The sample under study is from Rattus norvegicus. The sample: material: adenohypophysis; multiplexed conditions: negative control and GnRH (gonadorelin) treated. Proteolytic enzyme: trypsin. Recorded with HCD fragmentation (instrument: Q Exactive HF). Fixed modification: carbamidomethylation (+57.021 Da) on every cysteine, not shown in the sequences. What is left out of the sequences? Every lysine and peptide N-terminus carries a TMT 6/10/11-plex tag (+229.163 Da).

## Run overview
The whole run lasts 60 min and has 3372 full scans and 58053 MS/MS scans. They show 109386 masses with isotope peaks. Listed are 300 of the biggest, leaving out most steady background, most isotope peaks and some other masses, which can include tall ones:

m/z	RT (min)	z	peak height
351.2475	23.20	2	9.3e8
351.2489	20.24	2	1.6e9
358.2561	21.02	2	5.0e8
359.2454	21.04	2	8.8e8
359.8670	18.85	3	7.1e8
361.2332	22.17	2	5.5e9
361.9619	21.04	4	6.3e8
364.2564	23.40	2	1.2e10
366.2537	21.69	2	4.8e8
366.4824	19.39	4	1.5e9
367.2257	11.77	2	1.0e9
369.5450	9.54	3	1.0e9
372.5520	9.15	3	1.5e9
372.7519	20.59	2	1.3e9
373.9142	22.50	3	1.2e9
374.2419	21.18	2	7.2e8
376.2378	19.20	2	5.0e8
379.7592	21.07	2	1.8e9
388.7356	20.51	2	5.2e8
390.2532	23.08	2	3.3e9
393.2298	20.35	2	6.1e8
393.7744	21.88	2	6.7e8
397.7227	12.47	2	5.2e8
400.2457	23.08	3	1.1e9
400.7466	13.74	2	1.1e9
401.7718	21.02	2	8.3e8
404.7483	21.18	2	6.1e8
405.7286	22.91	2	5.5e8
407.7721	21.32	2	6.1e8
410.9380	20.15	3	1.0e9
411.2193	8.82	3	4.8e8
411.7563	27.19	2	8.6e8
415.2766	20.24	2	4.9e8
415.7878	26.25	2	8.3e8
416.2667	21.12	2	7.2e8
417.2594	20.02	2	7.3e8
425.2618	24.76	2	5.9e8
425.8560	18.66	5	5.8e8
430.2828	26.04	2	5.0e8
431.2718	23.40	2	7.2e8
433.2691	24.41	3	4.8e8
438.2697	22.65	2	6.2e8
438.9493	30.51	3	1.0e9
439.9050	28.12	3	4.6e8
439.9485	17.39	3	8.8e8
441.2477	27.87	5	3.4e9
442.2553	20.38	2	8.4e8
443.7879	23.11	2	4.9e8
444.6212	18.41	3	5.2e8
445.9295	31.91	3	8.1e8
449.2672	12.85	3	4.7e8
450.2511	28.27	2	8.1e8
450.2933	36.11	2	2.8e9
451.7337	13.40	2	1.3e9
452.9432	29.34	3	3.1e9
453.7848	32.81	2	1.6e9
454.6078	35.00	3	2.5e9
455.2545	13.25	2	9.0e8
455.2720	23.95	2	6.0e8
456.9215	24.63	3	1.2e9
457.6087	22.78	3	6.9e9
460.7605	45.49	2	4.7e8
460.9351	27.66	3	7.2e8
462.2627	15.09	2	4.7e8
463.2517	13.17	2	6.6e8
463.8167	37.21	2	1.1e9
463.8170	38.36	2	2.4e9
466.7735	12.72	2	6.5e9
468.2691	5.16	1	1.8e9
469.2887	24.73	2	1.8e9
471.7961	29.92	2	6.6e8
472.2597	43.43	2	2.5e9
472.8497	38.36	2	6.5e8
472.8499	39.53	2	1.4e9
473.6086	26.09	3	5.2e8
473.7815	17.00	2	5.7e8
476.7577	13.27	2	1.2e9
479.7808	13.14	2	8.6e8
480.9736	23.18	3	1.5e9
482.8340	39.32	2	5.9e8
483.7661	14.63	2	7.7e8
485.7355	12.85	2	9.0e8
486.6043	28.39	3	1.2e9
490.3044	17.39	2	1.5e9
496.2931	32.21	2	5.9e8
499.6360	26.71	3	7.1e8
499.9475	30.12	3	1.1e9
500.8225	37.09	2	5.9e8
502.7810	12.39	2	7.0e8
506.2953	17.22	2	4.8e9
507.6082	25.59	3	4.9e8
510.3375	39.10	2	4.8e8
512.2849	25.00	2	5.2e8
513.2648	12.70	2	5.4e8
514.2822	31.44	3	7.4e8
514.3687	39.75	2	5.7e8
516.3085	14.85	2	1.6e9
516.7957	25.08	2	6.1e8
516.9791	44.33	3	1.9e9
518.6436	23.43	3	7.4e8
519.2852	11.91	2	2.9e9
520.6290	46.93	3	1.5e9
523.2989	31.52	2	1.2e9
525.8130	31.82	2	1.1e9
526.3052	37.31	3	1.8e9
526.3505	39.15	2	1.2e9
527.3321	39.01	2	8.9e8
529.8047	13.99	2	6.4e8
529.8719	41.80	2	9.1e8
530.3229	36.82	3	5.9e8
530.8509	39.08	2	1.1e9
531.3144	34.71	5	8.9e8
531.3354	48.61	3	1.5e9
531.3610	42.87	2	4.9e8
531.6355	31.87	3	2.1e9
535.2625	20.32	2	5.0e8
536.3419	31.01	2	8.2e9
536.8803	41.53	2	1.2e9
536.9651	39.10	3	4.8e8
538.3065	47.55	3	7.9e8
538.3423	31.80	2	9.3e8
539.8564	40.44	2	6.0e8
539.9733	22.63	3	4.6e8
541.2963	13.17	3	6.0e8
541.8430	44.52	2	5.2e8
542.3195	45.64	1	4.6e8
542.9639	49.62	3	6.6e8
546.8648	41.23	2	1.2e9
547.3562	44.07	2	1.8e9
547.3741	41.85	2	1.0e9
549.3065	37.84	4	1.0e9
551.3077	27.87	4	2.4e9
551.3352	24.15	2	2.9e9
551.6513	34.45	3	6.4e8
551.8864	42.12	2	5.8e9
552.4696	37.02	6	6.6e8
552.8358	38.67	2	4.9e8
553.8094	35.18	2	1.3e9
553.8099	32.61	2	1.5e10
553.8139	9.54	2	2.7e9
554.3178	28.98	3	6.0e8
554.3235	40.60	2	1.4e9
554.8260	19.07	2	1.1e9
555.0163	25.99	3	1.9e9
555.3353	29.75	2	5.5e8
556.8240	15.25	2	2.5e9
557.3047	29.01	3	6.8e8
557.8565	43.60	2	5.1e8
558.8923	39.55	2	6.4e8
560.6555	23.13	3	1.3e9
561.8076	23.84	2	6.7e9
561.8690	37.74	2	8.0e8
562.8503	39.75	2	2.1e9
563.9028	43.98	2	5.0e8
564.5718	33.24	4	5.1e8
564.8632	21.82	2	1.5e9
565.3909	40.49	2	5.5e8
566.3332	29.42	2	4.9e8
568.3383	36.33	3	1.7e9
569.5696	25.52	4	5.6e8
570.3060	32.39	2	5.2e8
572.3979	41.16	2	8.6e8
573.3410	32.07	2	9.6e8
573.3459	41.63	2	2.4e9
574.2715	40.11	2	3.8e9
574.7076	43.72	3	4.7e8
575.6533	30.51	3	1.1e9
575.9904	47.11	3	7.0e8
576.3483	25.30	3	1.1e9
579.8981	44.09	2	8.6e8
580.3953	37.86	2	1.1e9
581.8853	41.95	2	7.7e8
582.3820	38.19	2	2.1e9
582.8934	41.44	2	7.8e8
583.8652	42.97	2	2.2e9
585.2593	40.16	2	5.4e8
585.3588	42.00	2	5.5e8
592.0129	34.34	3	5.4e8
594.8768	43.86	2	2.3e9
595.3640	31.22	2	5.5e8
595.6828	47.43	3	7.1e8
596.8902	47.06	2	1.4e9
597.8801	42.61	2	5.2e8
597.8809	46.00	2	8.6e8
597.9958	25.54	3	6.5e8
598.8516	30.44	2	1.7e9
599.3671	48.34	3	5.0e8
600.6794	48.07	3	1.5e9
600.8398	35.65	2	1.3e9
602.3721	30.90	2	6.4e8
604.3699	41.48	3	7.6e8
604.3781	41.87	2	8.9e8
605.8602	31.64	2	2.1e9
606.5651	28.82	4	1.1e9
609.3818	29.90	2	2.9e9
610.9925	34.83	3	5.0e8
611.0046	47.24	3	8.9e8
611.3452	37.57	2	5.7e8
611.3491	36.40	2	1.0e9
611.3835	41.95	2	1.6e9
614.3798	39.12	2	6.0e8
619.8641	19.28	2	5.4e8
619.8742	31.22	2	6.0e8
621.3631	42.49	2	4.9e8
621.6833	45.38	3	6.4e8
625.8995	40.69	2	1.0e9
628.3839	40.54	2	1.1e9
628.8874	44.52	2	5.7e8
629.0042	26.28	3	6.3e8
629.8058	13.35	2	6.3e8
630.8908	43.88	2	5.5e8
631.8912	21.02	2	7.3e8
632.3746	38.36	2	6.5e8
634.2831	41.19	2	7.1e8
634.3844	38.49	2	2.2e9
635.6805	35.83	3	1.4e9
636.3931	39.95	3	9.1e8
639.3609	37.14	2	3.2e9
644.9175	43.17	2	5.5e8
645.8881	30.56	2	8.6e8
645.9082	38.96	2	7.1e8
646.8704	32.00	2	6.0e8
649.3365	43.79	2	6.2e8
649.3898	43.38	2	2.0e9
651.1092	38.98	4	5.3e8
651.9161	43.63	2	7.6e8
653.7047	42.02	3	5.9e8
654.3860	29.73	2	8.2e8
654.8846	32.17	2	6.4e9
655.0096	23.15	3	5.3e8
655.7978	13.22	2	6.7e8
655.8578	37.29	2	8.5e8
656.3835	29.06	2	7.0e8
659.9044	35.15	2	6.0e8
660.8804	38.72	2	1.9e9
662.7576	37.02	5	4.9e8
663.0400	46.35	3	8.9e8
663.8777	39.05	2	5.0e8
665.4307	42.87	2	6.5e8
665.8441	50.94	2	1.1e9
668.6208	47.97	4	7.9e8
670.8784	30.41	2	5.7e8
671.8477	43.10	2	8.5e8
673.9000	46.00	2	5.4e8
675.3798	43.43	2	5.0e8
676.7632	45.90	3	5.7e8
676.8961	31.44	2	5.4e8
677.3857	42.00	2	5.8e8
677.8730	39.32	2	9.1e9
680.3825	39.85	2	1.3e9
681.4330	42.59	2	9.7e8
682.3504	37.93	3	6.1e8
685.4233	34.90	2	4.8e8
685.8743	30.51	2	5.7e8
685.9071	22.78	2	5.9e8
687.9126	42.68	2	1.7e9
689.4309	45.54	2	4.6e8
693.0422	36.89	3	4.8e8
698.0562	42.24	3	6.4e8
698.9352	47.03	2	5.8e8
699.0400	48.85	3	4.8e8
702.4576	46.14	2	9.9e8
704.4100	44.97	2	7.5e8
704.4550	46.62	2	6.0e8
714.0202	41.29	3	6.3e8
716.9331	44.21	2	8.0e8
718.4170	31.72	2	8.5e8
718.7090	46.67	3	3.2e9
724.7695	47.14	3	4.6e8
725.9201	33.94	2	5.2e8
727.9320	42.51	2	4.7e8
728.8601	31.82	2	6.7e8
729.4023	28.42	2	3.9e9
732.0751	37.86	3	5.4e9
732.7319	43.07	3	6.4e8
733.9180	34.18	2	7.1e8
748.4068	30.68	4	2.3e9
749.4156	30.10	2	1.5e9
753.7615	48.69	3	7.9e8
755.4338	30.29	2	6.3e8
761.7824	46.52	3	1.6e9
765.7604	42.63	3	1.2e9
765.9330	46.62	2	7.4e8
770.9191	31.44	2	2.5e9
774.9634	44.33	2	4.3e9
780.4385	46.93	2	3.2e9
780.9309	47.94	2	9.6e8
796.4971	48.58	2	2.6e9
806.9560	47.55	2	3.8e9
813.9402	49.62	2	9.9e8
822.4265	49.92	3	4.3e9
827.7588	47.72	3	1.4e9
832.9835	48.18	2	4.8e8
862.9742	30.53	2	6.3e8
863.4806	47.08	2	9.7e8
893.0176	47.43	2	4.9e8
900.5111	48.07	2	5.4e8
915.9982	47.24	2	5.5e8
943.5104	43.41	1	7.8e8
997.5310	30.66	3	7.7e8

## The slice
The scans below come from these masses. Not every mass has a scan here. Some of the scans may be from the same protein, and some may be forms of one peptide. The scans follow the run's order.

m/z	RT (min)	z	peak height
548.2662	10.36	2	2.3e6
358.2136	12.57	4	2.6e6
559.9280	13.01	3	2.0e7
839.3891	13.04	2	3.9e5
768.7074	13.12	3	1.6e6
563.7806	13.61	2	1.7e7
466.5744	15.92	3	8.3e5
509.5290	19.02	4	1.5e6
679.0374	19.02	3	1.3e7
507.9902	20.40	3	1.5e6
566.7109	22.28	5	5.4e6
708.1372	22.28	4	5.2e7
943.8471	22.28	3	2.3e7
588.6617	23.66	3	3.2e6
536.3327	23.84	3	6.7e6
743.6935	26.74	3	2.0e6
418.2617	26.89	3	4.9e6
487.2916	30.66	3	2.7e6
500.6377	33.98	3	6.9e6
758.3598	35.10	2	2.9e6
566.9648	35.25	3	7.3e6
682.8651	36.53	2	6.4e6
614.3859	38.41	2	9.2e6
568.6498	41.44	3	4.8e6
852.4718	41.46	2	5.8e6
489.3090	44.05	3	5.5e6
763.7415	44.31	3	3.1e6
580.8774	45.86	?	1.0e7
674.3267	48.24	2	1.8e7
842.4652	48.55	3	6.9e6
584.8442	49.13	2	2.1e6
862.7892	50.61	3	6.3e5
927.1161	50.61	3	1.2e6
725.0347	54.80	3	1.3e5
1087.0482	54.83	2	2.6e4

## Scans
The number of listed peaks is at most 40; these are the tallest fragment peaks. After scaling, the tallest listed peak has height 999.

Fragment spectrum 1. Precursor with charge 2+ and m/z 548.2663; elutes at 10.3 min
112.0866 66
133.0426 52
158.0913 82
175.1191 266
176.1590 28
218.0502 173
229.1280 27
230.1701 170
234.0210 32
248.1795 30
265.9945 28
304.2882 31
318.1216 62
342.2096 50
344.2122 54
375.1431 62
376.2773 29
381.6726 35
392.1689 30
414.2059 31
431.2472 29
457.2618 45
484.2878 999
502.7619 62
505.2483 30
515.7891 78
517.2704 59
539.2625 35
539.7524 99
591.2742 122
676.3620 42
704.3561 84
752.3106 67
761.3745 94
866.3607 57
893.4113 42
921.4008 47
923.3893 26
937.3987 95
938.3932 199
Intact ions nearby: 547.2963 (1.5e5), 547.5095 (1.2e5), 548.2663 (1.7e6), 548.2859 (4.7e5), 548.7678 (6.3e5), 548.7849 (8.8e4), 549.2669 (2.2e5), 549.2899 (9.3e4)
Putative peptide: NSCIGCR (firm)
From: DNA polymerase delta catalytic subunit (Pold1, O54747)
Annotation: 175.1191 = y1, 392.1689 = y3, 505.2483 = y4, 752.3106 = y6, 344.2122 = b1, 431.2472 = b2, 591.2742 = b3, 704.3561 = b4, 761.3745 = b5, 921.4008 = b6, 158.0913 = y1-NH3, 318.1216 = y2-NH3, 375.1431 = y3-NH3, 676.3620 = a4, 893.4113 = a6, 539.2625 = prec-H2O²⁺, 539.7524 = prec-NH3²⁺, 112.0866 = imm R-NH3, 133.0426 = imm C(cam), 230.1701 = cleaved tag

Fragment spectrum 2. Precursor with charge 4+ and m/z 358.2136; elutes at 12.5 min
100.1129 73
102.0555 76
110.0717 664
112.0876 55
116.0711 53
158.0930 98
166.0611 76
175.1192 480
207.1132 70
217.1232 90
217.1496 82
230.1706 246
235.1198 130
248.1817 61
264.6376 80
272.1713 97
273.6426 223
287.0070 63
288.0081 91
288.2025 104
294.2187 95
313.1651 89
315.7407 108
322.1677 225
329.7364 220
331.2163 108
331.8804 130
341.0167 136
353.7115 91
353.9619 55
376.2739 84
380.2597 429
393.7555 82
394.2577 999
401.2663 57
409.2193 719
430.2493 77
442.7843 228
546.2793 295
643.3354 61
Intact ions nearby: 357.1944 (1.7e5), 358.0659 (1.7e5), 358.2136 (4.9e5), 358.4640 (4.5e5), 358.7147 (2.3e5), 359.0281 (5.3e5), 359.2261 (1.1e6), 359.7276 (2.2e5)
Putative peptide: KAEPHSFR (firm)
From: Tensin 2 (Tns2, A0A8I6AQ81)
Annotation: 175.1192 = y1, 409.2193 = y3, 546.2793 = y4, 273.6426 = y4²⁺, 643.3354 = y5, 322.1677 = y5²⁺, 294.2187 = b1²⁺, 329.7364 = b2²⁺, 394.2577 = b3²⁺, 442.7843 = b4²⁺, 158.0930 = y1-NH3, 264.6376 = y4-H2O²⁺, 313.1651 = y5-H2O²⁺, 353.7115 = prec-H2O⁴⁺, 235.1198 = int. PH, 102.0555 = imm E, 110.0717 = imm H, 112.0876 = imm R-NH3, 230.1706 = cleaved tag, 353.9619 = prec-H2O⁴⁺ iso1

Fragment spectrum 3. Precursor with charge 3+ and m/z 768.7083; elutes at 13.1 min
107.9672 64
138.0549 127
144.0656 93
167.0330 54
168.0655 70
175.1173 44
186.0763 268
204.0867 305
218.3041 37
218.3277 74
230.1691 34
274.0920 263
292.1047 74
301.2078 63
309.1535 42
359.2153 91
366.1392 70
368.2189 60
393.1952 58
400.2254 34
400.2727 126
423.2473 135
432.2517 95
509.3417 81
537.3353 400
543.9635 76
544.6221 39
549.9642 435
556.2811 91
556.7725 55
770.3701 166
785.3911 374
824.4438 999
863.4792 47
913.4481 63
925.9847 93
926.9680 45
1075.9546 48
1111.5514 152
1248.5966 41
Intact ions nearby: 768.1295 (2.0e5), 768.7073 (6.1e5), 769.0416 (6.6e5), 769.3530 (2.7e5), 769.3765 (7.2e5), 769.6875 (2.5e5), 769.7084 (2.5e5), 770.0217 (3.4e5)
Putative peptide: AVHPTQPSSNPAGR with O-linked sugar of composition HexNAc1Hex1NeuAc1 (+656.228 Da) (unlocalised) (good)
From: Thrombospondin type-1 domain-containing protein 7A (Thsd7a, F1MA97)
Annotation: 175.1173 = y1, 400.2254 = y4, 785.3911 = y8, 393.1952 = y8²⁺, 913.4481 = y9, 1111.5514 = y11, 556.2811 = y11²⁺, 1248.5966 = y12, 301.2078 = b1, 400.2727 = b2, 537.3353 = b3, 368.2189 = b5²⁺, 863.4792 = b6, 432.2517 = b6²⁺, 359.2153 = b5-H2O²⁺, 423.2473 = b6-H2O²⁺, 509.3417 = a3, 138.0549 = HexNAc fragment oxonium, 144.0656 = HexNAc fragment oxonium, 168.0655 = HexNAc-2H2O oxonium, 186.0763 = HexNAc-H2O oxonium, 204.0867 = HexNAc oxonium, 274.0920 = NeuAc-H2O oxonium, 292.1047 = NeuAc oxonium, 366.1392 = HexHexNAc oxonium, 549.9642 = Y0³⁺, 824.4438 = Y0²⁺, 925.9847 = Y1²⁺, 230.1691 = cleaved tag

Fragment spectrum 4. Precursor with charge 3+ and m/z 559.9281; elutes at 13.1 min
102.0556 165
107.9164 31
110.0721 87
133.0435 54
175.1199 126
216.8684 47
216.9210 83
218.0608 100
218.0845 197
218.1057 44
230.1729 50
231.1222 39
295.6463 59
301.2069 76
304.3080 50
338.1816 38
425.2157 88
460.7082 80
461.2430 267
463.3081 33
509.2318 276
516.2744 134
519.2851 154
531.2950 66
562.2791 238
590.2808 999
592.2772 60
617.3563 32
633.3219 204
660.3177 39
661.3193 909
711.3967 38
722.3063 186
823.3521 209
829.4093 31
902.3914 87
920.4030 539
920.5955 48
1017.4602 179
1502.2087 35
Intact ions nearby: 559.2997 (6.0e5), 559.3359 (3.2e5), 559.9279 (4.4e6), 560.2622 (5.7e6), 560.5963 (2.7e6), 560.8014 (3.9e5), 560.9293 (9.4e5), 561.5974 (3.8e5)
Putative peptide: ACEAPPTCHSYR (firm)
From: Thrombospondin type-1 domain-containing protein 7A (Thsd7a, F1MA97)
Annotation: 175.1199 = y1, 338.1816 = y2, 425.2157 = y3, 562.2791 = y4, 722.3063 = y5, 823.3521 = y6, 920.4030 = y7, 460.7082 = y7²⁺, 1017.4602 = y8, 509.2318 = y8²⁺, 301.2069 = b1, 461.2430 = b2, 590.2808 = b3, 661.3193 = b4, 902.3914 = y7-H2O, 633.3219 = a4, 102.0556 = imm E, 110.0721 = imm H, 133.0435 = imm C(cam), 230.1729 = cleaved tag

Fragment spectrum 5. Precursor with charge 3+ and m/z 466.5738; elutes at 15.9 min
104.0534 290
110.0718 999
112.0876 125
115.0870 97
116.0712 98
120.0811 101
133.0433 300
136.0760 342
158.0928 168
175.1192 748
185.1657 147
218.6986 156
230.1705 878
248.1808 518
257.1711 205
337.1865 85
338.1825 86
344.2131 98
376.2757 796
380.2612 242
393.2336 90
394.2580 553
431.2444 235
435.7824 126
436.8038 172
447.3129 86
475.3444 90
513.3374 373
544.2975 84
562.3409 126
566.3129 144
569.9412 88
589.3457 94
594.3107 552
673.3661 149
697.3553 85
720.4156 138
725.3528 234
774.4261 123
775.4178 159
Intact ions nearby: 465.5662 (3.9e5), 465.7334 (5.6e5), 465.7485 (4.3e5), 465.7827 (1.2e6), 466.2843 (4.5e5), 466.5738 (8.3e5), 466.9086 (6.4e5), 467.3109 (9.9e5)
Putative peptide: GGSYMCHK (firm)
From: Formylglycine-generating enzyme (Sumf1, A6IBK9)
Annotation: 376.2757 = y1, 513.3374 = y2, 257.1711 = y2²⁺, 673.3661 = y3, 337.1865 = y3²⁺, 344.2131 = b2, 431.2444 = b3, 594.3107 = b4, 725.3528 = b5, 566.3129 = a4, 697.3553 = a5, 104.0534 = imm M, 110.0718 = imm H, 133.0433 = imm C(cam), 136.0760 = imm Y, 230.1705 = cleaved tag

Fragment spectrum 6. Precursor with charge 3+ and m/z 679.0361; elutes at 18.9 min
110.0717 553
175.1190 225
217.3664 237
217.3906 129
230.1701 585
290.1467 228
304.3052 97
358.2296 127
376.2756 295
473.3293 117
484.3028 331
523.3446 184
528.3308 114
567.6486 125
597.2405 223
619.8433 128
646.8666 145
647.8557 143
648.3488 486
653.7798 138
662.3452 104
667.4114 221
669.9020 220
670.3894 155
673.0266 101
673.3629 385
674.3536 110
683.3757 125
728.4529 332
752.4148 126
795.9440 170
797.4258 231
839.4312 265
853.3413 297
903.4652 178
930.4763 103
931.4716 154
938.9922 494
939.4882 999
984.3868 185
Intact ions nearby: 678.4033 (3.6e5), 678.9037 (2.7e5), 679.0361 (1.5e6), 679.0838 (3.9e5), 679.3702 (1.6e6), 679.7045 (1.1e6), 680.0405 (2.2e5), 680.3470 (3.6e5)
Putative peptide: QAVRPSNQQNCFK (firm)
From: Thrombospondin type-1 domain-containing protein 7A (Thsd7a, F1MA97)
Annotation: 376.2756 = y1, 523.3446 = y2, 683.3757 = y3, 797.4258 = y4, 839.4312 = y12²⁺, 358.2296 = b1, 528.3308 = b3, 619.8433 = b9²⁺, 667.4114 = b4-NH3, 673.0266 = prec-H2O³⁺, 673.3629 = prec-NH3³⁺, 230.1701 = cleaved tag

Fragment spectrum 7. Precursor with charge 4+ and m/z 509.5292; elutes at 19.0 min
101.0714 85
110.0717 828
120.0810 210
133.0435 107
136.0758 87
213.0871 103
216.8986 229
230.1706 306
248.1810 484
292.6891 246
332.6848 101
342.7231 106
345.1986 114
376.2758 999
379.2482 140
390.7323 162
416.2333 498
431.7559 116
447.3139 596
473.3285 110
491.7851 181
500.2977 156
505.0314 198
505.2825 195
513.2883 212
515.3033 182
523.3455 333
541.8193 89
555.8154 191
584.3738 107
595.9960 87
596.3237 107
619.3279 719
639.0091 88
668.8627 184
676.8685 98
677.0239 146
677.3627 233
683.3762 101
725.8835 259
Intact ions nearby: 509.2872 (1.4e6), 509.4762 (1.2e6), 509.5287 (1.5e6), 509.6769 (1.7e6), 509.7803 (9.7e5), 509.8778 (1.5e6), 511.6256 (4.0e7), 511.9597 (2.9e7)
The same neutral mass as scan 6, at another charge and at about the same time. Shared peaks include scan 6's y1, y2 and y3.
Putative peptide: QAVRPSNQQNCFK (firm)
From: Thrombospondin type-1 domain-containing protein 7A (Thsd7a, F1MA97)
Annotation: 376.2758 = y1, 523.3455 = y2, 683.3762 = y3, 342.7231 = b4²⁺, 491.7851 = b7²⁺, 555.8154 = b8²⁺, 676.8685 = b10²⁺, 505.0314 = prec-H2O⁴⁺, 101.0714 = imm Q, 120.0810 = imm F, 133.0435 = imm C(cam), 230.1706 = cleaved tag, 505.2825 = prec-H2O⁴⁺ iso1

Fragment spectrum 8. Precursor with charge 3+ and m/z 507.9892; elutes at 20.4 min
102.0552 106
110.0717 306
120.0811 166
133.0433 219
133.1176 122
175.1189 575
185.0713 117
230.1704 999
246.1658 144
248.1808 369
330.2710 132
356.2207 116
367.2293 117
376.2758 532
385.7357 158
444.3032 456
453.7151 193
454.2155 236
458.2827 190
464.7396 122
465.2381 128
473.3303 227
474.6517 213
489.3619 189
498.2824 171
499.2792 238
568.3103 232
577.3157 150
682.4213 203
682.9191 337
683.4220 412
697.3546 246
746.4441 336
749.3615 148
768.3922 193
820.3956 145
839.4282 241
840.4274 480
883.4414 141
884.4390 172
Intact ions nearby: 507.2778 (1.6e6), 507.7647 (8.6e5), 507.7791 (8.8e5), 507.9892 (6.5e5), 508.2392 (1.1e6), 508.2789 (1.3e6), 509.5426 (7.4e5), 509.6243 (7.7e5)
Putative peptide: LDRPLPPQK (speculative)
From: Tyrosine-protein phosphatase non-receptor type (Ptpn4, G3V6B9), if the peptide is right
Annotation: 376.2758 = y1, 458.2827 = b2, 356.2207 = b4²⁺, 230.1704 = cleaved tag

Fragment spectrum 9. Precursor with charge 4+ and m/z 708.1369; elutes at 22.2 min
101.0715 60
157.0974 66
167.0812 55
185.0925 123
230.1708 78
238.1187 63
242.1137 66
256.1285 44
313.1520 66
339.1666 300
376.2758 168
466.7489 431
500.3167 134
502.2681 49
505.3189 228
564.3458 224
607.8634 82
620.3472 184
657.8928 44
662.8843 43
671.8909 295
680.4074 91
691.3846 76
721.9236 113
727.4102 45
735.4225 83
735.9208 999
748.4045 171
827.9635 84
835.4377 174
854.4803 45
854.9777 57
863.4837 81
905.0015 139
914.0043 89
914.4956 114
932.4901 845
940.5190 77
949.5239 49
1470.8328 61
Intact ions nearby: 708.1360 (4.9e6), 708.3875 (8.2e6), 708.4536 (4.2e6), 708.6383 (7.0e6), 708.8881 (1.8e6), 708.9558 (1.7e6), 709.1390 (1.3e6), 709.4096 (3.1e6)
Putative peptide: DKTPVQSQQPSATAPSGADEK (firm)
From: 26S proteasome non-ATPase regulatory subunit 2 (Psmd2, Q4FZT9)
Annotation: 376.2758 = y1, 505.3189 = y2, 620.3472 = y3, 691.3846 = y4, 748.4045 = y5, 835.4377 = y6, 932.4901 = y7, 466.7489 = y7²⁺, 502.2681 = y8²⁺, 500.3167 = b5²⁺, 564.3458 = b6²⁺, 607.8634 = b7²⁺, 671.8909 = b8²⁺, 1470.8328 = b9, 735.9208 = b9²⁺, 827.9635 = b11²⁺, 863.4837 = b12²⁺, 914.0043 = b13²⁺, 949.5239 = b14²⁺, 662.8843 = b8-H2O²⁺, 727.4102 = b9-NH3²⁺, 854.4803 = b12-H2O²⁺, 905.0015 = b13-H2O²⁺, 940.5190 = b14-H2O²⁺, 157.0974 = int. PS-CO, 167.0812 = int. PS-H2O, 185.0925 = int. PS, 238.1187 = int. PSA-H2O, 242.1137 = int. PSG, 256.1285 = int. PSA, 313.1520 = int. QPS, 101.0715 = imm Q, 230.1708 = cleaved tag, 854.9777 = b12-H2O²⁺ iso1

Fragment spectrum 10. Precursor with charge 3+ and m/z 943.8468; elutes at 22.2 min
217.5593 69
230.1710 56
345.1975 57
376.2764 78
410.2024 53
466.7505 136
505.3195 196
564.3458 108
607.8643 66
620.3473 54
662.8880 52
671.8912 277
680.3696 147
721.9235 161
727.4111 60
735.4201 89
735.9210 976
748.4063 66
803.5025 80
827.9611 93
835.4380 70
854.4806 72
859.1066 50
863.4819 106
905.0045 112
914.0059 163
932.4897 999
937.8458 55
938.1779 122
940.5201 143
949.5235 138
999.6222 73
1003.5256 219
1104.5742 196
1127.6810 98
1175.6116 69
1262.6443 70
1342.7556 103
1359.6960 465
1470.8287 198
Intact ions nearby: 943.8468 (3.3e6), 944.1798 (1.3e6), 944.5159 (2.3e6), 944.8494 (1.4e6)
The same neutral mass as scan 9, at another charge and at about the same time. The peaks in common include that scan's b14²⁺, y1, y2, y3, y5, y6, y7 and y7²⁺.
Putative peptide: DKTPVQSQQPSATAPSGADEK (firm)
From: 26S proteasome non-ATPase regulatory subunit 2 (Psmd2, Q4FZT9)
Annotation: 376.2764 = y1, 505.3195 = y2, 620.3473 = y3, 748.4063 = y5, 835.4380 = y6, 932.4897 = y7, 466.7505 = y7²⁺, 1003.5256 = y8, 1104.5742 = y9, 1175.6116 = y10, 1262.6443 = y11, 1359.6960 = y12, 345.1975 = b1, 803.5025 = b3, 999.6222 = b5, 1127.6810 = b6, 564.3458 = b6²⁺, 607.8643 = b7²⁺, 671.8912 = b8²⁺, 1470.8287 = b9, 735.9210 = b9²⁺, 827.9611 = b11²⁺, 863.4819 = b12²⁺, 914.0059 = b13²⁺, 949.5235 = b14²⁺, 662.8880 = b8-H2O²⁺, 727.4111 = b9-NH3²⁺, 854.4806 = b12-H2O²⁺, 905.0045 = b13-H2O²⁺, 940.5201 = b14-H2O²⁺, 937.8458 = prec-H2O³⁺, 938.1779 = prec-NH3³⁺, 230.1710 = cleaved tag

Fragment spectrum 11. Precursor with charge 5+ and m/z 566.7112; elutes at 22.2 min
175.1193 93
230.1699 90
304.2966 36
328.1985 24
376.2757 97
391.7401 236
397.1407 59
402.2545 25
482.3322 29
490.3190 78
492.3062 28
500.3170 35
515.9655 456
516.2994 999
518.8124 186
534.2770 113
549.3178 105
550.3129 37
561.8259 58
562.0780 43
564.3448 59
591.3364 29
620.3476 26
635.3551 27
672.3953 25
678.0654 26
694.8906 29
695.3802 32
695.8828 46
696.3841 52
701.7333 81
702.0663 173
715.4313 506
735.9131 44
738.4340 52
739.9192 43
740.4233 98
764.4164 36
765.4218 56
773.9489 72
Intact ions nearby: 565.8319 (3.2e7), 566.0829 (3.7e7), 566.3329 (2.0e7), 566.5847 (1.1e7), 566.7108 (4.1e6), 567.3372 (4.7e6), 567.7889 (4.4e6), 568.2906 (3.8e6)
Same neutral mass as scan 10, in a different charge state and at about the same time. Recurring here: that scan's b6²⁺, b9²⁺, y1 and y3.
Putative peptide: DKTPVQSQQPSATAPSGADEK (good)
From: 26S proteasome non-ATPase regulatory subunit 2 (Psmd2, Q4FZT9)
Annotation: 376.2757 = y1, 620.3476 = y3, 402.2545 = b3²⁺, 500.3170 = b5²⁺, 564.3448 = b6²⁺, 735.9131 = b9²⁺, 230.1699 = cleaved tag

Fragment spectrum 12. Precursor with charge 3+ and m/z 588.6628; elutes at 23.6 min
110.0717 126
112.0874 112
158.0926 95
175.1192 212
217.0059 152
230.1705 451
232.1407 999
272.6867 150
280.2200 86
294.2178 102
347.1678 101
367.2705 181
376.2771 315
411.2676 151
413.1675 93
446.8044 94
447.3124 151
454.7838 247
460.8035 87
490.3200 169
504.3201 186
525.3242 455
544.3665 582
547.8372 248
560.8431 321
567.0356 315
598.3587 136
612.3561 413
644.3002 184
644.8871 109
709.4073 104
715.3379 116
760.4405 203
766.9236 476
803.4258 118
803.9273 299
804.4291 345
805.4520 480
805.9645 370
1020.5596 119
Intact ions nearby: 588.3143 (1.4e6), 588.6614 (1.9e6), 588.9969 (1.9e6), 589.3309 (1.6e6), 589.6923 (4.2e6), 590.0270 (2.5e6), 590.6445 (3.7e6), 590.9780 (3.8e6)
Putative peptide: KLGYEAPAEDGR (firm)
From: Tensin 2 (Tns2, A0A8I6AQ81)
Annotation: 175.1192 = y1, 232.1407 = y2, 347.1678 = y3, 644.3002 = y6, 715.3379 = y7, 294.2178 = b1²⁺, 460.8035 = b4²⁺, 525.3242 = b5²⁺, 560.8431 = b6²⁺, 644.8871 = b8²⁺, 709.4073 = b9²⁺, 766.9236 = b10²⁺, 158.0926 = y1-NH3, 413.1675 = int. PAED, 112.0874 = imm R-NH3, 230.1705 = cleaved tag

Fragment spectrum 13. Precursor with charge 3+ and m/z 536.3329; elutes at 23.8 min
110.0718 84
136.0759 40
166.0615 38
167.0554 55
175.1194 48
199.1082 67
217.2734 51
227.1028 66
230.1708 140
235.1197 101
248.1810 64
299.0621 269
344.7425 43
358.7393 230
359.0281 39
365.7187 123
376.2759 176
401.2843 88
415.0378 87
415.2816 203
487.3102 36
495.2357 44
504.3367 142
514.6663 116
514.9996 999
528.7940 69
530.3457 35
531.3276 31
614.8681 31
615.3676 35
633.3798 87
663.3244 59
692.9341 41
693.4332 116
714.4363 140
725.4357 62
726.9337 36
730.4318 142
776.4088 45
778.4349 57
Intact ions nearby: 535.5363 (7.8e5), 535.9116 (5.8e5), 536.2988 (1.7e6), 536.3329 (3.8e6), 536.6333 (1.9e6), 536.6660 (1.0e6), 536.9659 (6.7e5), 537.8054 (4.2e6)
Putative peptide: KELPSAM(+15.99)K (fair); alternatively KRSGSEQK (speculative)
From: Annexin A2 (Anxa2, Q07936), if the peptide is right
Annotation, taking the likeliest candidate: 376.2759 = y1, 778.4349 = y5, 358.7393 = b2²⁺, 415.2816 = b3²⁺, 714.4363 = y5-CH4SO, 514.9996 = prec-CH4SO³⁺, 230.1708 = cleaved tag

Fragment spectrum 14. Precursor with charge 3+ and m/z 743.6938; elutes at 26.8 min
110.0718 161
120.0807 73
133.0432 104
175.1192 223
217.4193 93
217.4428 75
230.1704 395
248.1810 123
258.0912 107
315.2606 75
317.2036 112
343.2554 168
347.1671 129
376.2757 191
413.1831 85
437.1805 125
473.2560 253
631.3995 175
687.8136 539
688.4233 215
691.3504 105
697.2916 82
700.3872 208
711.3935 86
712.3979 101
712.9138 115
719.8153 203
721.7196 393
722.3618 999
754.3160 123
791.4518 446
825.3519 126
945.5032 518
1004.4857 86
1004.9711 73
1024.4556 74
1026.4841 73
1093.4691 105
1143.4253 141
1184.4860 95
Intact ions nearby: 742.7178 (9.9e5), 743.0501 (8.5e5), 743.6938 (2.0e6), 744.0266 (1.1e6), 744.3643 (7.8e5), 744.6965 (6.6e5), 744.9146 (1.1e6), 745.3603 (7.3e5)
Putative peptide: VTFVDM(+15.99)RDNCGEGVQTR (tentative)
From: Thrombospondin type-1 domain-containing protein 7A (Thsd7a, F1MA97), if the peptide is right
Annotation: 175.1192 = y1, 719.8153 = y12²⁺, 791.4518 = b5, 687.8136 = y12-CH4SO²⁺, 722.3618 = prec-CH4SO³⁺, 120.0807 = imm F, 133.0432 = imm C(cam), 230.1704 = cleaved tag

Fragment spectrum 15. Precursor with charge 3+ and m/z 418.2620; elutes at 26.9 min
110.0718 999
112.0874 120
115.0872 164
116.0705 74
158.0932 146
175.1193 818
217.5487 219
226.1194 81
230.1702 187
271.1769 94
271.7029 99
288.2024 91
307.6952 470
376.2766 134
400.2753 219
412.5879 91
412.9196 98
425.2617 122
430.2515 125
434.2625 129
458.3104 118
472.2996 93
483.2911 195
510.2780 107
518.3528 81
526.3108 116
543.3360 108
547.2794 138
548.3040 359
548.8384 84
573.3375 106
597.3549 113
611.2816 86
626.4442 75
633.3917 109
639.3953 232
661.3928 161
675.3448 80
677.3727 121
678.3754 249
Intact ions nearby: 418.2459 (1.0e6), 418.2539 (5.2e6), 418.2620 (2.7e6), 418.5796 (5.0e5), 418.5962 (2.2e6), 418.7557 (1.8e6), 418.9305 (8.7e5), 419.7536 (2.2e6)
Putative peptide: RLDLTHLR (firm)
From: Rho guanine nucleotide exchange factor 1 (Arhgef1, Q9Z1I6)
Annotation: 175.1193 = y1, 288.2024 = y2, 425.2617 = y3, 526.3108 = y4, 639.3953 = y5, 307.6952 = b3²⁺, 483.2911 = b6²⁺, 158.0932 = y1-NH3, 271.1769 = y2-NH3, 597.3549 = b3-NH3, 412.5879 = prec-NH3³⁺, 110.0718 = imm H, 112.0874 = imm R-NH3, 230.1702 = cleaved tag, 412.9196 = prec-NH3³⁺ iso1

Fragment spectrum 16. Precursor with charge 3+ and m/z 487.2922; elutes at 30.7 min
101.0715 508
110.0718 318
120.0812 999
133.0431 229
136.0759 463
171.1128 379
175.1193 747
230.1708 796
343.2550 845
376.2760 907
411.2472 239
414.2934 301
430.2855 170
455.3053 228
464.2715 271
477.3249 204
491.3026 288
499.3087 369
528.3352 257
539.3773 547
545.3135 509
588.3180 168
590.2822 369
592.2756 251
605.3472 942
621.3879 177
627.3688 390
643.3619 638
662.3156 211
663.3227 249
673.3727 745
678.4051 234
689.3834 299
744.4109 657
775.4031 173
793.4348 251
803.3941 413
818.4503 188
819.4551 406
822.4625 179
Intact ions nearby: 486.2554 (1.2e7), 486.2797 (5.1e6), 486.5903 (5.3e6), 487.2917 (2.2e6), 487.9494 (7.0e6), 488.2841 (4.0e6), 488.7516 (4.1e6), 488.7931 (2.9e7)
Putative peptide: LPVQN(+0.98)GPIVHR (firm)
From: Synaptojanin-2-binding protein (Synj2bp, Q9WVJ4)
Annotation: 175.1193 = y1, 411.2472 = y3, 621.3879 = y5, 678.4051 = y6, 793.4348 = y7, 343.2550 = b1, 539.3773 = b3, 822.4625 = b6-NH3, 101.0715 = imm Q, 110.0718 = imm H, 230.1708 = cleaved tag

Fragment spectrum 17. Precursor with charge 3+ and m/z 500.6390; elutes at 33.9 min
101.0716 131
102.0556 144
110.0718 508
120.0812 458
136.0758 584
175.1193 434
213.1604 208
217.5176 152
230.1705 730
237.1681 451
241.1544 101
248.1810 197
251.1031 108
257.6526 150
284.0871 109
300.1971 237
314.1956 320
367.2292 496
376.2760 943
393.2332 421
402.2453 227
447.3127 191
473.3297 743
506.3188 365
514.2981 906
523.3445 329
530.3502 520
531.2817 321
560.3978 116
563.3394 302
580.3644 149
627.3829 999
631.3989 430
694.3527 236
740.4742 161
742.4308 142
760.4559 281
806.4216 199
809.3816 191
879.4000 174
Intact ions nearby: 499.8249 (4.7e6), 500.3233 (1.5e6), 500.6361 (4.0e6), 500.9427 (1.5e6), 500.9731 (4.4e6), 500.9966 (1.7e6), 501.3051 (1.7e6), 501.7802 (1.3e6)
Putative peptide: HFLIETGPK (firm)
From: Tensin 2 (Tns2, A0A8I6AQ81)
Annotation: 376.2760 = y1, 473.3297 = y2, 237.1681 = y2²⁺, 530.3502 = y3, 631.3989 = y4, 367.2292 = b1, 514.2981 = b2, 257.6526 = b2²⁺, 627.3829 = b3, 314.1956 = b3²⁺, 742.4308 = y5-H2O, 102.0556 = imm E, 110.0718 = imm H, 120.0812 = imm F, 230.1705 = cleaved tag
Further peaks fit a co-eluting peptide: YLGQDYENLR (3+, m/z 500.60): 175.1193 = y1, 402.2453 = y3, 506.3188 = b2, 563.3394 = b3, 694.3527 = y5, 806.4216 = b5, 809.3816 = y6

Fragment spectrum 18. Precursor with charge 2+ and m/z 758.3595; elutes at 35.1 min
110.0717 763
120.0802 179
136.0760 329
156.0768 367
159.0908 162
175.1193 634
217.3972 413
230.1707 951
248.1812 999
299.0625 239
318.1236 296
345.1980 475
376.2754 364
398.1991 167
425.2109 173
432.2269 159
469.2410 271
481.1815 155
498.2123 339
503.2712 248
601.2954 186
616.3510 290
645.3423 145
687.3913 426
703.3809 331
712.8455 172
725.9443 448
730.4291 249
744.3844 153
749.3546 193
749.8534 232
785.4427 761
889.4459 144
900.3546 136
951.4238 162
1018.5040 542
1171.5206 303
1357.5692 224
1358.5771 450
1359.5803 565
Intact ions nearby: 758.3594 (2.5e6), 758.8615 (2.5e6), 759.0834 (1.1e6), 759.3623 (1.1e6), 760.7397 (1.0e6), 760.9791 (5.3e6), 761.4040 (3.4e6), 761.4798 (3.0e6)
Putative peptide: DSALSWEYCR (firm)
From: Hepatocyte growth factor activator serine protease (Hgfac, F7ELL4)
Annotation: 175.1193 = y1, 498.2123 = y3, 900.3546 = y6, 1171.5206 = y9, 345.1980 = b1, 432.2269 = b2, 503.2712 = b3, 616.3510 = b4, 703.3809 = b5, 1018.5040 = b7, 318.1236 = y2-NH3, 481.1815 = y3-NH3, 749.3546 = prec-H2O²⁺, 749.8534 = prec-NH3²⁺, 136.0760 = imm Y, 159.0908 = imm W, 230.1707 = cleaved tag

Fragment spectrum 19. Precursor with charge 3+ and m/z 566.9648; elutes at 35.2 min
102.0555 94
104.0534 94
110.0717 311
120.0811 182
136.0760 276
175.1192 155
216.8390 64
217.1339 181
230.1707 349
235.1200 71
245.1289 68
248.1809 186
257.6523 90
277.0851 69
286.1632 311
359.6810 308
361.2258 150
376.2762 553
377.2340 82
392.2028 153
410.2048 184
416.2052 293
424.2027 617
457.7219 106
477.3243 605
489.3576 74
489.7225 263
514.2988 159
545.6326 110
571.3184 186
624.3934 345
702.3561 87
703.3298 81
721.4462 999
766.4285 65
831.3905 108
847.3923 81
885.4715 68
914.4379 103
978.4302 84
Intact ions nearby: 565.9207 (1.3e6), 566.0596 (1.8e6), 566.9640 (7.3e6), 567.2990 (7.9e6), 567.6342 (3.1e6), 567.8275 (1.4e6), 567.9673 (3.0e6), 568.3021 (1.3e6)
Putative peptide: FHGM(+15.99)EMPFTK (fair); alternatively FHGMEM(+15.99)PFTK (speculative)
From: Choline/ethanolamine kinase (Chkb, O54783)
Annotation, taking the likeliest candidate: 376.2762 = y1, 477.3243 = y2, 624.3934 = y3, 721.4462 = y4, 361.2258 = y4²⁺, 514.2988 = b2, 257.6523 = b2²⁺, 571.3184 = b3, 286.1632 = b3²⁺, 359.6810 = b4²⁺, 847.3923 = b5, 424.2027 = b5²⁺, 978.4302 = b6, 489.7225 = b6²⁺, 914.4379 = b6-CH4SO, 545.6326 = prec-CH4SO³⁺, 217.1339 = int. PF-CO, 245.1289 = int. PF, 277.0851 = int. M(+15.99)E, 102.0555 = imm E, 104.0534 = imm M, 110.0717 = imm H, 120.0811 = imm F, 230.1707 = cleaved tag

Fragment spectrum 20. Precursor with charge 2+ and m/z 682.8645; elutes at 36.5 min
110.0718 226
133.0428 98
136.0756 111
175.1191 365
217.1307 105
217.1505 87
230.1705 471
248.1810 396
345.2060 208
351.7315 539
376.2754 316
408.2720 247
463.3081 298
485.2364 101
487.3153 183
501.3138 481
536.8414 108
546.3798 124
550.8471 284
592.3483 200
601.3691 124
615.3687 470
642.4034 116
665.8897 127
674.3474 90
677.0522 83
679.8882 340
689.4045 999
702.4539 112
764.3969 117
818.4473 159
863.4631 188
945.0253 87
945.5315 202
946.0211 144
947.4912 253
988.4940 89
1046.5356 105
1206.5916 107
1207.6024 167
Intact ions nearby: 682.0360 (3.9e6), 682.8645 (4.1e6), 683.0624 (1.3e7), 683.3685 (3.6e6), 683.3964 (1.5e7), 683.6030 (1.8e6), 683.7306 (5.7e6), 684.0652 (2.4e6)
Putative peptide: FCNIVPTER (good)
From: Hepatocyte growth factor activator serine protease (Hgfac, F7ELL4)
Annotation: 175.1191 = y1, 988.4940 = y8, 764.3969 = b4, 863.4631 = b5, 485.2364 = y4-NH3, 674.3474 = prec-NH3²⁺, 133.0428 = imm C(cam), 230.1705 = cleaved tag
Further peaks fit a co-eluting peptide: KDIWVEEPESK (3+, m/z 683.06): 376.2754 = y1, 463.3081 = y2, 592.3483 = y3, 689.4045 = y4, 702.4539 = b2, 818.4473 = y5, 947.4912 = y6

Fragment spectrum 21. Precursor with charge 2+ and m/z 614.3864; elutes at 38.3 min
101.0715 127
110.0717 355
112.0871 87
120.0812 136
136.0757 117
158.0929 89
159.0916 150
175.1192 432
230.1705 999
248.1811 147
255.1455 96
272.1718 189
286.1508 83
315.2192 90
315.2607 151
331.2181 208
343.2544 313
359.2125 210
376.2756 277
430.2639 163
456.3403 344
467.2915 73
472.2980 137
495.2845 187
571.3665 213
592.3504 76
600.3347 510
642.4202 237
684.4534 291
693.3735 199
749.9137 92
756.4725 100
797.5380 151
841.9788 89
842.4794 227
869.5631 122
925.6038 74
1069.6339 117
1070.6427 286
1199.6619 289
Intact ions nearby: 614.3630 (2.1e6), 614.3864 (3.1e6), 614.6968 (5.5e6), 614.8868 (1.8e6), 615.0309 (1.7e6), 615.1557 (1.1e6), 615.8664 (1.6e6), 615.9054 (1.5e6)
Putative peptide: EIVLLQQR (firm)
From: Cell cycle progression 1 (Ccpg1, A0A8I5ZKK0)
Annotation: 175.1192 = y1, 756.4725 = y6, 869.5631 = y7, 359.2125 = b1, 472.2980 = b2, 571.3665 = b3, 684.4534 = b4, 797.5380 = b5, 925.6038 = b6, 158.0929 = y1-NH3, 286.1508 = y2-NH3, 331.2181 = a1, 101.0715 = imm Q, 112.0871 = imm R-NH3, 230.1705 = cleaved tag

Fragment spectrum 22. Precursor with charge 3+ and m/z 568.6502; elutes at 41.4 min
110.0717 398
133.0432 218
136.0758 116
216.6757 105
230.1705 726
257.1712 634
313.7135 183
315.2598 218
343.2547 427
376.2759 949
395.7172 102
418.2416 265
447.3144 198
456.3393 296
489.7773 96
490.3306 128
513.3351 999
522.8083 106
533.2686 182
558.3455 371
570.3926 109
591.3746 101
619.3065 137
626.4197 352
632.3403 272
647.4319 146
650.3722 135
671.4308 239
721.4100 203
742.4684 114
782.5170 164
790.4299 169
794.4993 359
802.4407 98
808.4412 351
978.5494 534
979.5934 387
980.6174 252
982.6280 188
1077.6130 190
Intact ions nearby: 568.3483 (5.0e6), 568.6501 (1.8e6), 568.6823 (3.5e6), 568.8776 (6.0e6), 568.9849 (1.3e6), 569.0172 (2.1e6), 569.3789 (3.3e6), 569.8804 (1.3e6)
Putative peptide: SGALLACGIVN(+0.98)SGVR (good)
From: 26S proteasome non-ATPase regulatory subunit 2 (Psmd2, Q4FZT9)
Annotation: 418.2416 = y4, 533.2686 = y5, 632.3403 = y6, 802.4407 = y8, 558.3455 = b4, 671.4308 = b5, 742.4684 = b6, 133.0432 = imm C(cam), 230.1705 = cleaved tag

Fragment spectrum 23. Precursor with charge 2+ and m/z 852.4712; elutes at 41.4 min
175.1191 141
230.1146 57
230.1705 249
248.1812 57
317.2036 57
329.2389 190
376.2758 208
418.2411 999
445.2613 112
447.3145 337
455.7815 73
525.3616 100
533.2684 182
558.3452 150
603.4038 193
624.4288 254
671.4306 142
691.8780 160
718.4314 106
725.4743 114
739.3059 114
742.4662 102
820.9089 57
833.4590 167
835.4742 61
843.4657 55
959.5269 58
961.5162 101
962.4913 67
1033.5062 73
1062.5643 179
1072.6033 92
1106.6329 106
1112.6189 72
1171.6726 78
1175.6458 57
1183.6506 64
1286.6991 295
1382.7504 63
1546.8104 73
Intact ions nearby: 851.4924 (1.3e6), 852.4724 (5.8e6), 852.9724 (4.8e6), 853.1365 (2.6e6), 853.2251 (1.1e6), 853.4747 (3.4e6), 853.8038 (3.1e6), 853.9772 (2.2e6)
Same neutral mass as scan 22, in a different charge state and at about the same time. Recurring here: that scan's b4, b5, b6, y4 and y5.
Putative peptide: SGALLACGIVN(+0.98)SGVR (firm)
From: 26S proteasome non-ATPase regulatory subunit 2 (Psmd2, Q4FZT9)
Annotation: 175.1191 = y1, 418.2411 = y4, 533.2684 = y5, 1033.5062 = y10, 317.2036 = b1, 445.2613 = b3, 558.3452 = b4, 671.4306 = b5, 742.4662 = b6, 959.5269 = b8, 1072.6033 = b9, 1171.6726 = b10, 1286.6991 = b11, 843.4657 = prec-H2O²⁺, 230.1705 = cleaved tag

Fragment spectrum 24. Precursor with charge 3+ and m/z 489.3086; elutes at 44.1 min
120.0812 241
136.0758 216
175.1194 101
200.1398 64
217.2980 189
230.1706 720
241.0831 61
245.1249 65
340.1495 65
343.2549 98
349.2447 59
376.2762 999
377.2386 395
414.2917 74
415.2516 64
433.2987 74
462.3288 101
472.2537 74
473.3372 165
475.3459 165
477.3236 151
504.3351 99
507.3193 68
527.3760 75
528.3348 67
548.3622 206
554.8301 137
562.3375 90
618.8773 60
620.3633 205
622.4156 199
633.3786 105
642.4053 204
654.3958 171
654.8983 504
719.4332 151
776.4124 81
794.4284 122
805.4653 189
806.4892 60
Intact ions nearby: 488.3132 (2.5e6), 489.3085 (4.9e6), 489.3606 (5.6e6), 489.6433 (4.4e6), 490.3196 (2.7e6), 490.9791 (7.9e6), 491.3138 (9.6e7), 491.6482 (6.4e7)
Putative peptide: unassigned

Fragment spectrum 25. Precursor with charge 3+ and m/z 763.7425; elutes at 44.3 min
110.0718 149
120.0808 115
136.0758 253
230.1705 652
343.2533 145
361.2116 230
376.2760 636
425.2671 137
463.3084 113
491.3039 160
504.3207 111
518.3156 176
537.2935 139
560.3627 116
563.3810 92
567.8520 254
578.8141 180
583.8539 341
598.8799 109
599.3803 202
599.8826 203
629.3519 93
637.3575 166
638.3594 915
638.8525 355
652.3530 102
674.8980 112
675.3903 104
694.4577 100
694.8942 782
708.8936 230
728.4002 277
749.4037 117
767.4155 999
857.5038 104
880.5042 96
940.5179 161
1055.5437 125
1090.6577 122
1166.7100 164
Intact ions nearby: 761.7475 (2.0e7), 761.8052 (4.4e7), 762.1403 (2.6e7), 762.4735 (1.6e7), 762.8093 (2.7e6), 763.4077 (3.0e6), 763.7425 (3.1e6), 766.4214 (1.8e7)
Putative peptide: not identified

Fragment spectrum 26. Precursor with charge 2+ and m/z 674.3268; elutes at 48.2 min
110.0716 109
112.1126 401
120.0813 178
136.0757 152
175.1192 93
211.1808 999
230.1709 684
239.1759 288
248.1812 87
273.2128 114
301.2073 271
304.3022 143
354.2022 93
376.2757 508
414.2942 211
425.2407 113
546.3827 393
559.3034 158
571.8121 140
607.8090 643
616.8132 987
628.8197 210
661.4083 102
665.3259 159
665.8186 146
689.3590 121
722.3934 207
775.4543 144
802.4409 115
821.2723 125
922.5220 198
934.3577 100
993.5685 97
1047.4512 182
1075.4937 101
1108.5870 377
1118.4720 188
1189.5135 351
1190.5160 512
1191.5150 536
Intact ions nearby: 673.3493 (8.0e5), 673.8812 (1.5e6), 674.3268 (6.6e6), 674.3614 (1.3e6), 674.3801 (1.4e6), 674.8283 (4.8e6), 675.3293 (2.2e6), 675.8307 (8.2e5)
Putative peptide: ALLYLCGGDD plus a sodium ion in place of a proton (+21.982 Da), site not determined (speculative)
From: Annexin A2 (Anxa2, Q07936), if the peptide is right
Annotation: 821.2723 = y7, 934.3577 = y8, 1047.4512 = y9, 301.2073 = b1, 414.2942 = b2, 273.2128 = a1, 665.3259 = prec-H2O²⁺, 665.8186 = prec-NH3²⁺, 136.0757 = imm Y, 230.1709 = cleaved tag

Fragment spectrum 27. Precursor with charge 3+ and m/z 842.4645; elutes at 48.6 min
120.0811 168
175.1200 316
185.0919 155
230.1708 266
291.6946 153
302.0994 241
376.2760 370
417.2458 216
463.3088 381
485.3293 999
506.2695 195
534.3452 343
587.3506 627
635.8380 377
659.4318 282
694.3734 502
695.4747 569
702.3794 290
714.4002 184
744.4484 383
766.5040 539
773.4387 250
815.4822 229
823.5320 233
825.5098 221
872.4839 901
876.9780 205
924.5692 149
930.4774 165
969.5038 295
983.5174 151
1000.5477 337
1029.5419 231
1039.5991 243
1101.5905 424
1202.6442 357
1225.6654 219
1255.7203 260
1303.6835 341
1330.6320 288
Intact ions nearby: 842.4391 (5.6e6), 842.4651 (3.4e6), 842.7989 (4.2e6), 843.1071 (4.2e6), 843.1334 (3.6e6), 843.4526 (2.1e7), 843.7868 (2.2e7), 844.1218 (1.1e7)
Putative peptide: GIFPEPERDPVIQICSLGLR (tentative)
From: DNA polymerase delta catalytic subunit (Pold1, O54747), if the peptide is right
Annotation: 175.1200 = y1, 1255.7203 = y11, 876.9780 = y15²⁺, 773.4387 = b5, 635.8380 = b9²⁺, 120.0811 = imm F, 230.1708 = cleaved tag
Further peaks fit a co-eluting peptide: GVVPLAGTDGETTTQGLDGLLER (3+, m/z 843.46): 417.2458 = y3, 485.3293 = b3, 587.3506 = y5, 702.3794 = y6, 766.5040 = b6, 823.5320 = b7, 872.4839 = y8, 924.5692 = b8, 1000.5477 = y9, 1039.5991 = b9, 1101.5905 = y10, 1202.6442 = y11, 1225.6654 = b11, 1303.6835 = y12

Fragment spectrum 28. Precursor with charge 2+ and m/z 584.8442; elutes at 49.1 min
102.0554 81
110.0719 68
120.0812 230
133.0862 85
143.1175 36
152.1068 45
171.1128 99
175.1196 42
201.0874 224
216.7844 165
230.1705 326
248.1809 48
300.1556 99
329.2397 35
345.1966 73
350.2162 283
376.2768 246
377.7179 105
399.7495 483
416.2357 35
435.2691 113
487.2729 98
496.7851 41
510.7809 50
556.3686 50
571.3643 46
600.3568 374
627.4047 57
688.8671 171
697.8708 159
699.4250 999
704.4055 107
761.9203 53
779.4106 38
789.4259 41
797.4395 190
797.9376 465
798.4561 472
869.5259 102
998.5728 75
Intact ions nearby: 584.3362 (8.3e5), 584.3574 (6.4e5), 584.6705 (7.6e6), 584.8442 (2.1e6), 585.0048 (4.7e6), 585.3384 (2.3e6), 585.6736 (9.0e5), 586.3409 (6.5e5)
Putative peptide: unassigned

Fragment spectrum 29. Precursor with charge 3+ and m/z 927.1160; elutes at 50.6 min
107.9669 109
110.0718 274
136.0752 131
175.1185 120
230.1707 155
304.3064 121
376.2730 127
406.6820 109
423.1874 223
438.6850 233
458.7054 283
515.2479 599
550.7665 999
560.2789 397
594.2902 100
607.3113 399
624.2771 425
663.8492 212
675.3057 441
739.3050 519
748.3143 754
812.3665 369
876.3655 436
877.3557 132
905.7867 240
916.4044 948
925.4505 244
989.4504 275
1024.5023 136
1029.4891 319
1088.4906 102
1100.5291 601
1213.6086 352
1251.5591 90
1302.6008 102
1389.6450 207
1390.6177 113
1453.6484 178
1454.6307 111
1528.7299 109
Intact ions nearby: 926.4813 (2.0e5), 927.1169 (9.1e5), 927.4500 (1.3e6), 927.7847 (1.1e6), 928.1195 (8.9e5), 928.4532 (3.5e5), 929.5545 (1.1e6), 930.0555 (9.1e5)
Putative peptide: NECDPALALLSDYVLHN(+0.98)SNTM(+15.99)R (firm)
From: 26S proteasome non-ATPase regulatory subunit 2 (Psmd2, Q4FZT9)
Annotation: 175.1185 = y1, 624.2771 = y5, 739.3050 = y6, 876.3655 = y7, 438.6850 = y7²⁺, 989.4504 = y8, 1453.6484 = y12, 748.3143 = b4, 916.4044 = b6, 1029.4891 = b7, 1100.5291 = b8, 1213.6086 = b9, 560.2789 = y5-CH4SO, 675.3057 = y6-CH4SO, 812.3665 = y7-CH4SO, 925.4505 = y8-CH4SO, 1302.6008 = y11-CH4SO, 1389.6450 = y12-CH4SO, 905.7867 = prec-CH4SO³⁺, 110.0718 = imm H, 136.0752 = imm Y, 230.1707 = cleaved tag

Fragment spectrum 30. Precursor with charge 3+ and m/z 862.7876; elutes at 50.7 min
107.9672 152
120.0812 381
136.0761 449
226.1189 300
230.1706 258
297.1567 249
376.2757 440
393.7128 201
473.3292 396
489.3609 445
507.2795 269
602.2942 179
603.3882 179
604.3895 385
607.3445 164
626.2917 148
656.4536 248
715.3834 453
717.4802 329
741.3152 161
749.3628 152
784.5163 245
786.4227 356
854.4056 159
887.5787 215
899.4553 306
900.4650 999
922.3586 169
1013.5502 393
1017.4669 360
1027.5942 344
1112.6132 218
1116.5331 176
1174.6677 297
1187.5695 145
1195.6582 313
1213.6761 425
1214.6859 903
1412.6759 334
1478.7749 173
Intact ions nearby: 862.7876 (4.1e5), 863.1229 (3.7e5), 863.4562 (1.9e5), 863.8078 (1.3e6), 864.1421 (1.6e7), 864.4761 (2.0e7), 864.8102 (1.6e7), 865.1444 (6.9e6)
Putative peptide: ISLLQNEFPQAVYIDSYNSR (firm)
From: NADH dehydrogenase [ubiquinone] 1 alpha subcomplex assembly factor 3 (Ndufaf3, O08776)
Annotation: 626.2917 = y5, 741.3152 = y6, 854.4056 = y7, 1017.4669 = y8, 1116.5331 = y9, 1187.5695 = y10, 1412.6759 = y12, 656.4536 = b4, 784.5163 = b5, 1027.5942 = b7, 1174.6677 = b8, 297.1567 = int. PQA, 120.0812 = imm F, 136.0761 = imm Y, 230.1706 = cleaved tag

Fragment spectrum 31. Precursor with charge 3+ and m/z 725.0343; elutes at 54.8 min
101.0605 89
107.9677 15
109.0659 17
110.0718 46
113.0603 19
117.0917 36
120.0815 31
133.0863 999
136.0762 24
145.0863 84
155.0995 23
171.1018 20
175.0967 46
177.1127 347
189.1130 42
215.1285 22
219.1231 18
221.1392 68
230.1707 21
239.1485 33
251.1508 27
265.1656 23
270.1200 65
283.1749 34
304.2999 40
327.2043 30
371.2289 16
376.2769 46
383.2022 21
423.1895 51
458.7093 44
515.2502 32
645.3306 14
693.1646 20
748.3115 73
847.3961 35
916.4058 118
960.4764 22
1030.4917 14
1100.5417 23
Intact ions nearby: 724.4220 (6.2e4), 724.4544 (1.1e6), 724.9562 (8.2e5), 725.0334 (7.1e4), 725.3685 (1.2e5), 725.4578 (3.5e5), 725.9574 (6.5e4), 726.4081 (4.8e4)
Relative to scan 29, the neutral mass is about 606.25 Da lighter. Recurring here: that scan's b4, b6 and b8. Moved by the same mass: scan 29's y7 to 270.1200 (y2 here), y8 to 383.2022 (y3 here), y12 to 847.3961 (y7 here).
Putative peptide: NECDPALALLSDYVLHN (firm)
From: 26S proteasome non-ATPase regulatory subunit 2 (Psmd2, Q4FZT9)
Annotation: 270.1200 = y2, 383.2022 = y3, 645.3306 = y5, 847.3961 = y7, 960.4764 = y8, 748.3115 = b4, 916.4058 = b6, 1100.5417 = b8, 110.0718 = imm H, 136.0762 = imm Y, 230.1707 = cleaved tag

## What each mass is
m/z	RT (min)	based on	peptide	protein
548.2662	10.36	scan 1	NSCIGCR	Pold1
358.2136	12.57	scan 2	KAEPHSFR	Tns2
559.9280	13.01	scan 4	ACEAPPTCHSYR	Thsd7a
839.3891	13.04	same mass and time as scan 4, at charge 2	ACEAPPTCHSYR	Thsd7a
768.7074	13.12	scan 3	AVHPTQPSSNPAGR plus O-linked sugar of composition HexNAc1Hex1NeuAc1 (+656.228 Da), site not determined	Thsd7a
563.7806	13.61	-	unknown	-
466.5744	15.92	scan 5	GGSYMCHK	Sumf1
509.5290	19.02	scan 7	QAVRPSNQQNCFK	Thsd7a
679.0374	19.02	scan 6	QAVRPSNQQNCFK	Thsd7a
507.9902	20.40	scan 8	LDRPLPPQK (only a guess)	Ptpn4, if the peptide is right
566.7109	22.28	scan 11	DKTPVQSQQPSATAPSGADEK	Psmd2
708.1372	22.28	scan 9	DKTPVQSQQPSATAPSGADEK	Psmd2
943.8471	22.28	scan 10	DKTPVQSQQPSATAPSGADEK	Psmd2
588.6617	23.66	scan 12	KLGYEAPAEDGR	Tns2
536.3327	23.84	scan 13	KELPSAM(+15.99)K (uncertain)	Anxa2, if the peptide is right
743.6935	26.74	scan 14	VTFVDM(+15.99)RDNCGEGVQTR (uncertain)	Thsd7a, if the peptide is right
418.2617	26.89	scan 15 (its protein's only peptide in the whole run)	RLDLTHLR	Arhgef1 (rests on one peptide)
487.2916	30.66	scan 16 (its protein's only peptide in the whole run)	LPVQN(+0.98)GPIVHR	Synj2bp (rests on one peptide)
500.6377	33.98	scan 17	HFLIETGPK	Tns2
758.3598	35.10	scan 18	DSALSWEYCR	Hgfac
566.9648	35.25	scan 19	FHGM(+15.99)EMPFTK (site uncertain)	Chkb
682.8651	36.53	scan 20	FCNIVPTER	Hgfac
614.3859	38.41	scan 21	EIVLLQQR	Ccpg1
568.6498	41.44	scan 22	SGALLACGIVN(+0.98)SGVR	Psmd2
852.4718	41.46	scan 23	SGALLACGIVN(+0.98)SGVR	Psmd2
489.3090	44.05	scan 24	unknown	-
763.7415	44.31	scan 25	unknown	-
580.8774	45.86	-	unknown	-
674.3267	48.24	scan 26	ALLYLCGGDD + a sodium ion in place of a proton (+21.982 Da) (site open) (only a guess)	Anxa2, if the peptide is right
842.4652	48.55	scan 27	GIFPEPERDPVIQICSLGLR (uncertain)	Pold1, if the peptide is right
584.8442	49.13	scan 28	unknown	-
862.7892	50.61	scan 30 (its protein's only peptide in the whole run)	ISLLQNEFPQAVYIDSYNSR	Ndufaf3 (rests on one peptide)
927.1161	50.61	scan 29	NECDPALALLSDYVLHN(+0.98)SNTM(+15.99)R	Psmd2
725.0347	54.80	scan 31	NECDPALALLSDYVLHN	Psmd2
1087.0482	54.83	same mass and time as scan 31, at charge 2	NECDPALALLSDYVLHN	Psmd2

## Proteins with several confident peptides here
- Scans 2, 12 and 17: 3 peptides of Tensin 2 (Tns2, A0A8I6AQ81). These scans cover residues 82-89, 897-908 and 1246-1254 of its 1454 residues.
- Scans 3, 4, 6 and 7: 3 peptides of Thrombospondin type-1 domain-containing protein 7A (Thsd7a, F1MA97). These scans cover residues 90-102, 812-823 and 1564-1577 of its 1645 residues. Scan 14 may belong here too.
- Scans 9, 10, 11, 22, 23, 29 and 31: 4 peptides of 26S proteasome non-ATPase regulatory subunit 2 (Psmd2, Q4FZT9). These scans cover residues 7-27 and 442-478 of its 908 residues.
- Scans 18 and 20: 2 peptides of Hepatocyte growth factor activator serine protease (Hgfac, F7ELL4). These scans cover residues 312-320 and 389-398 of its 691 residues.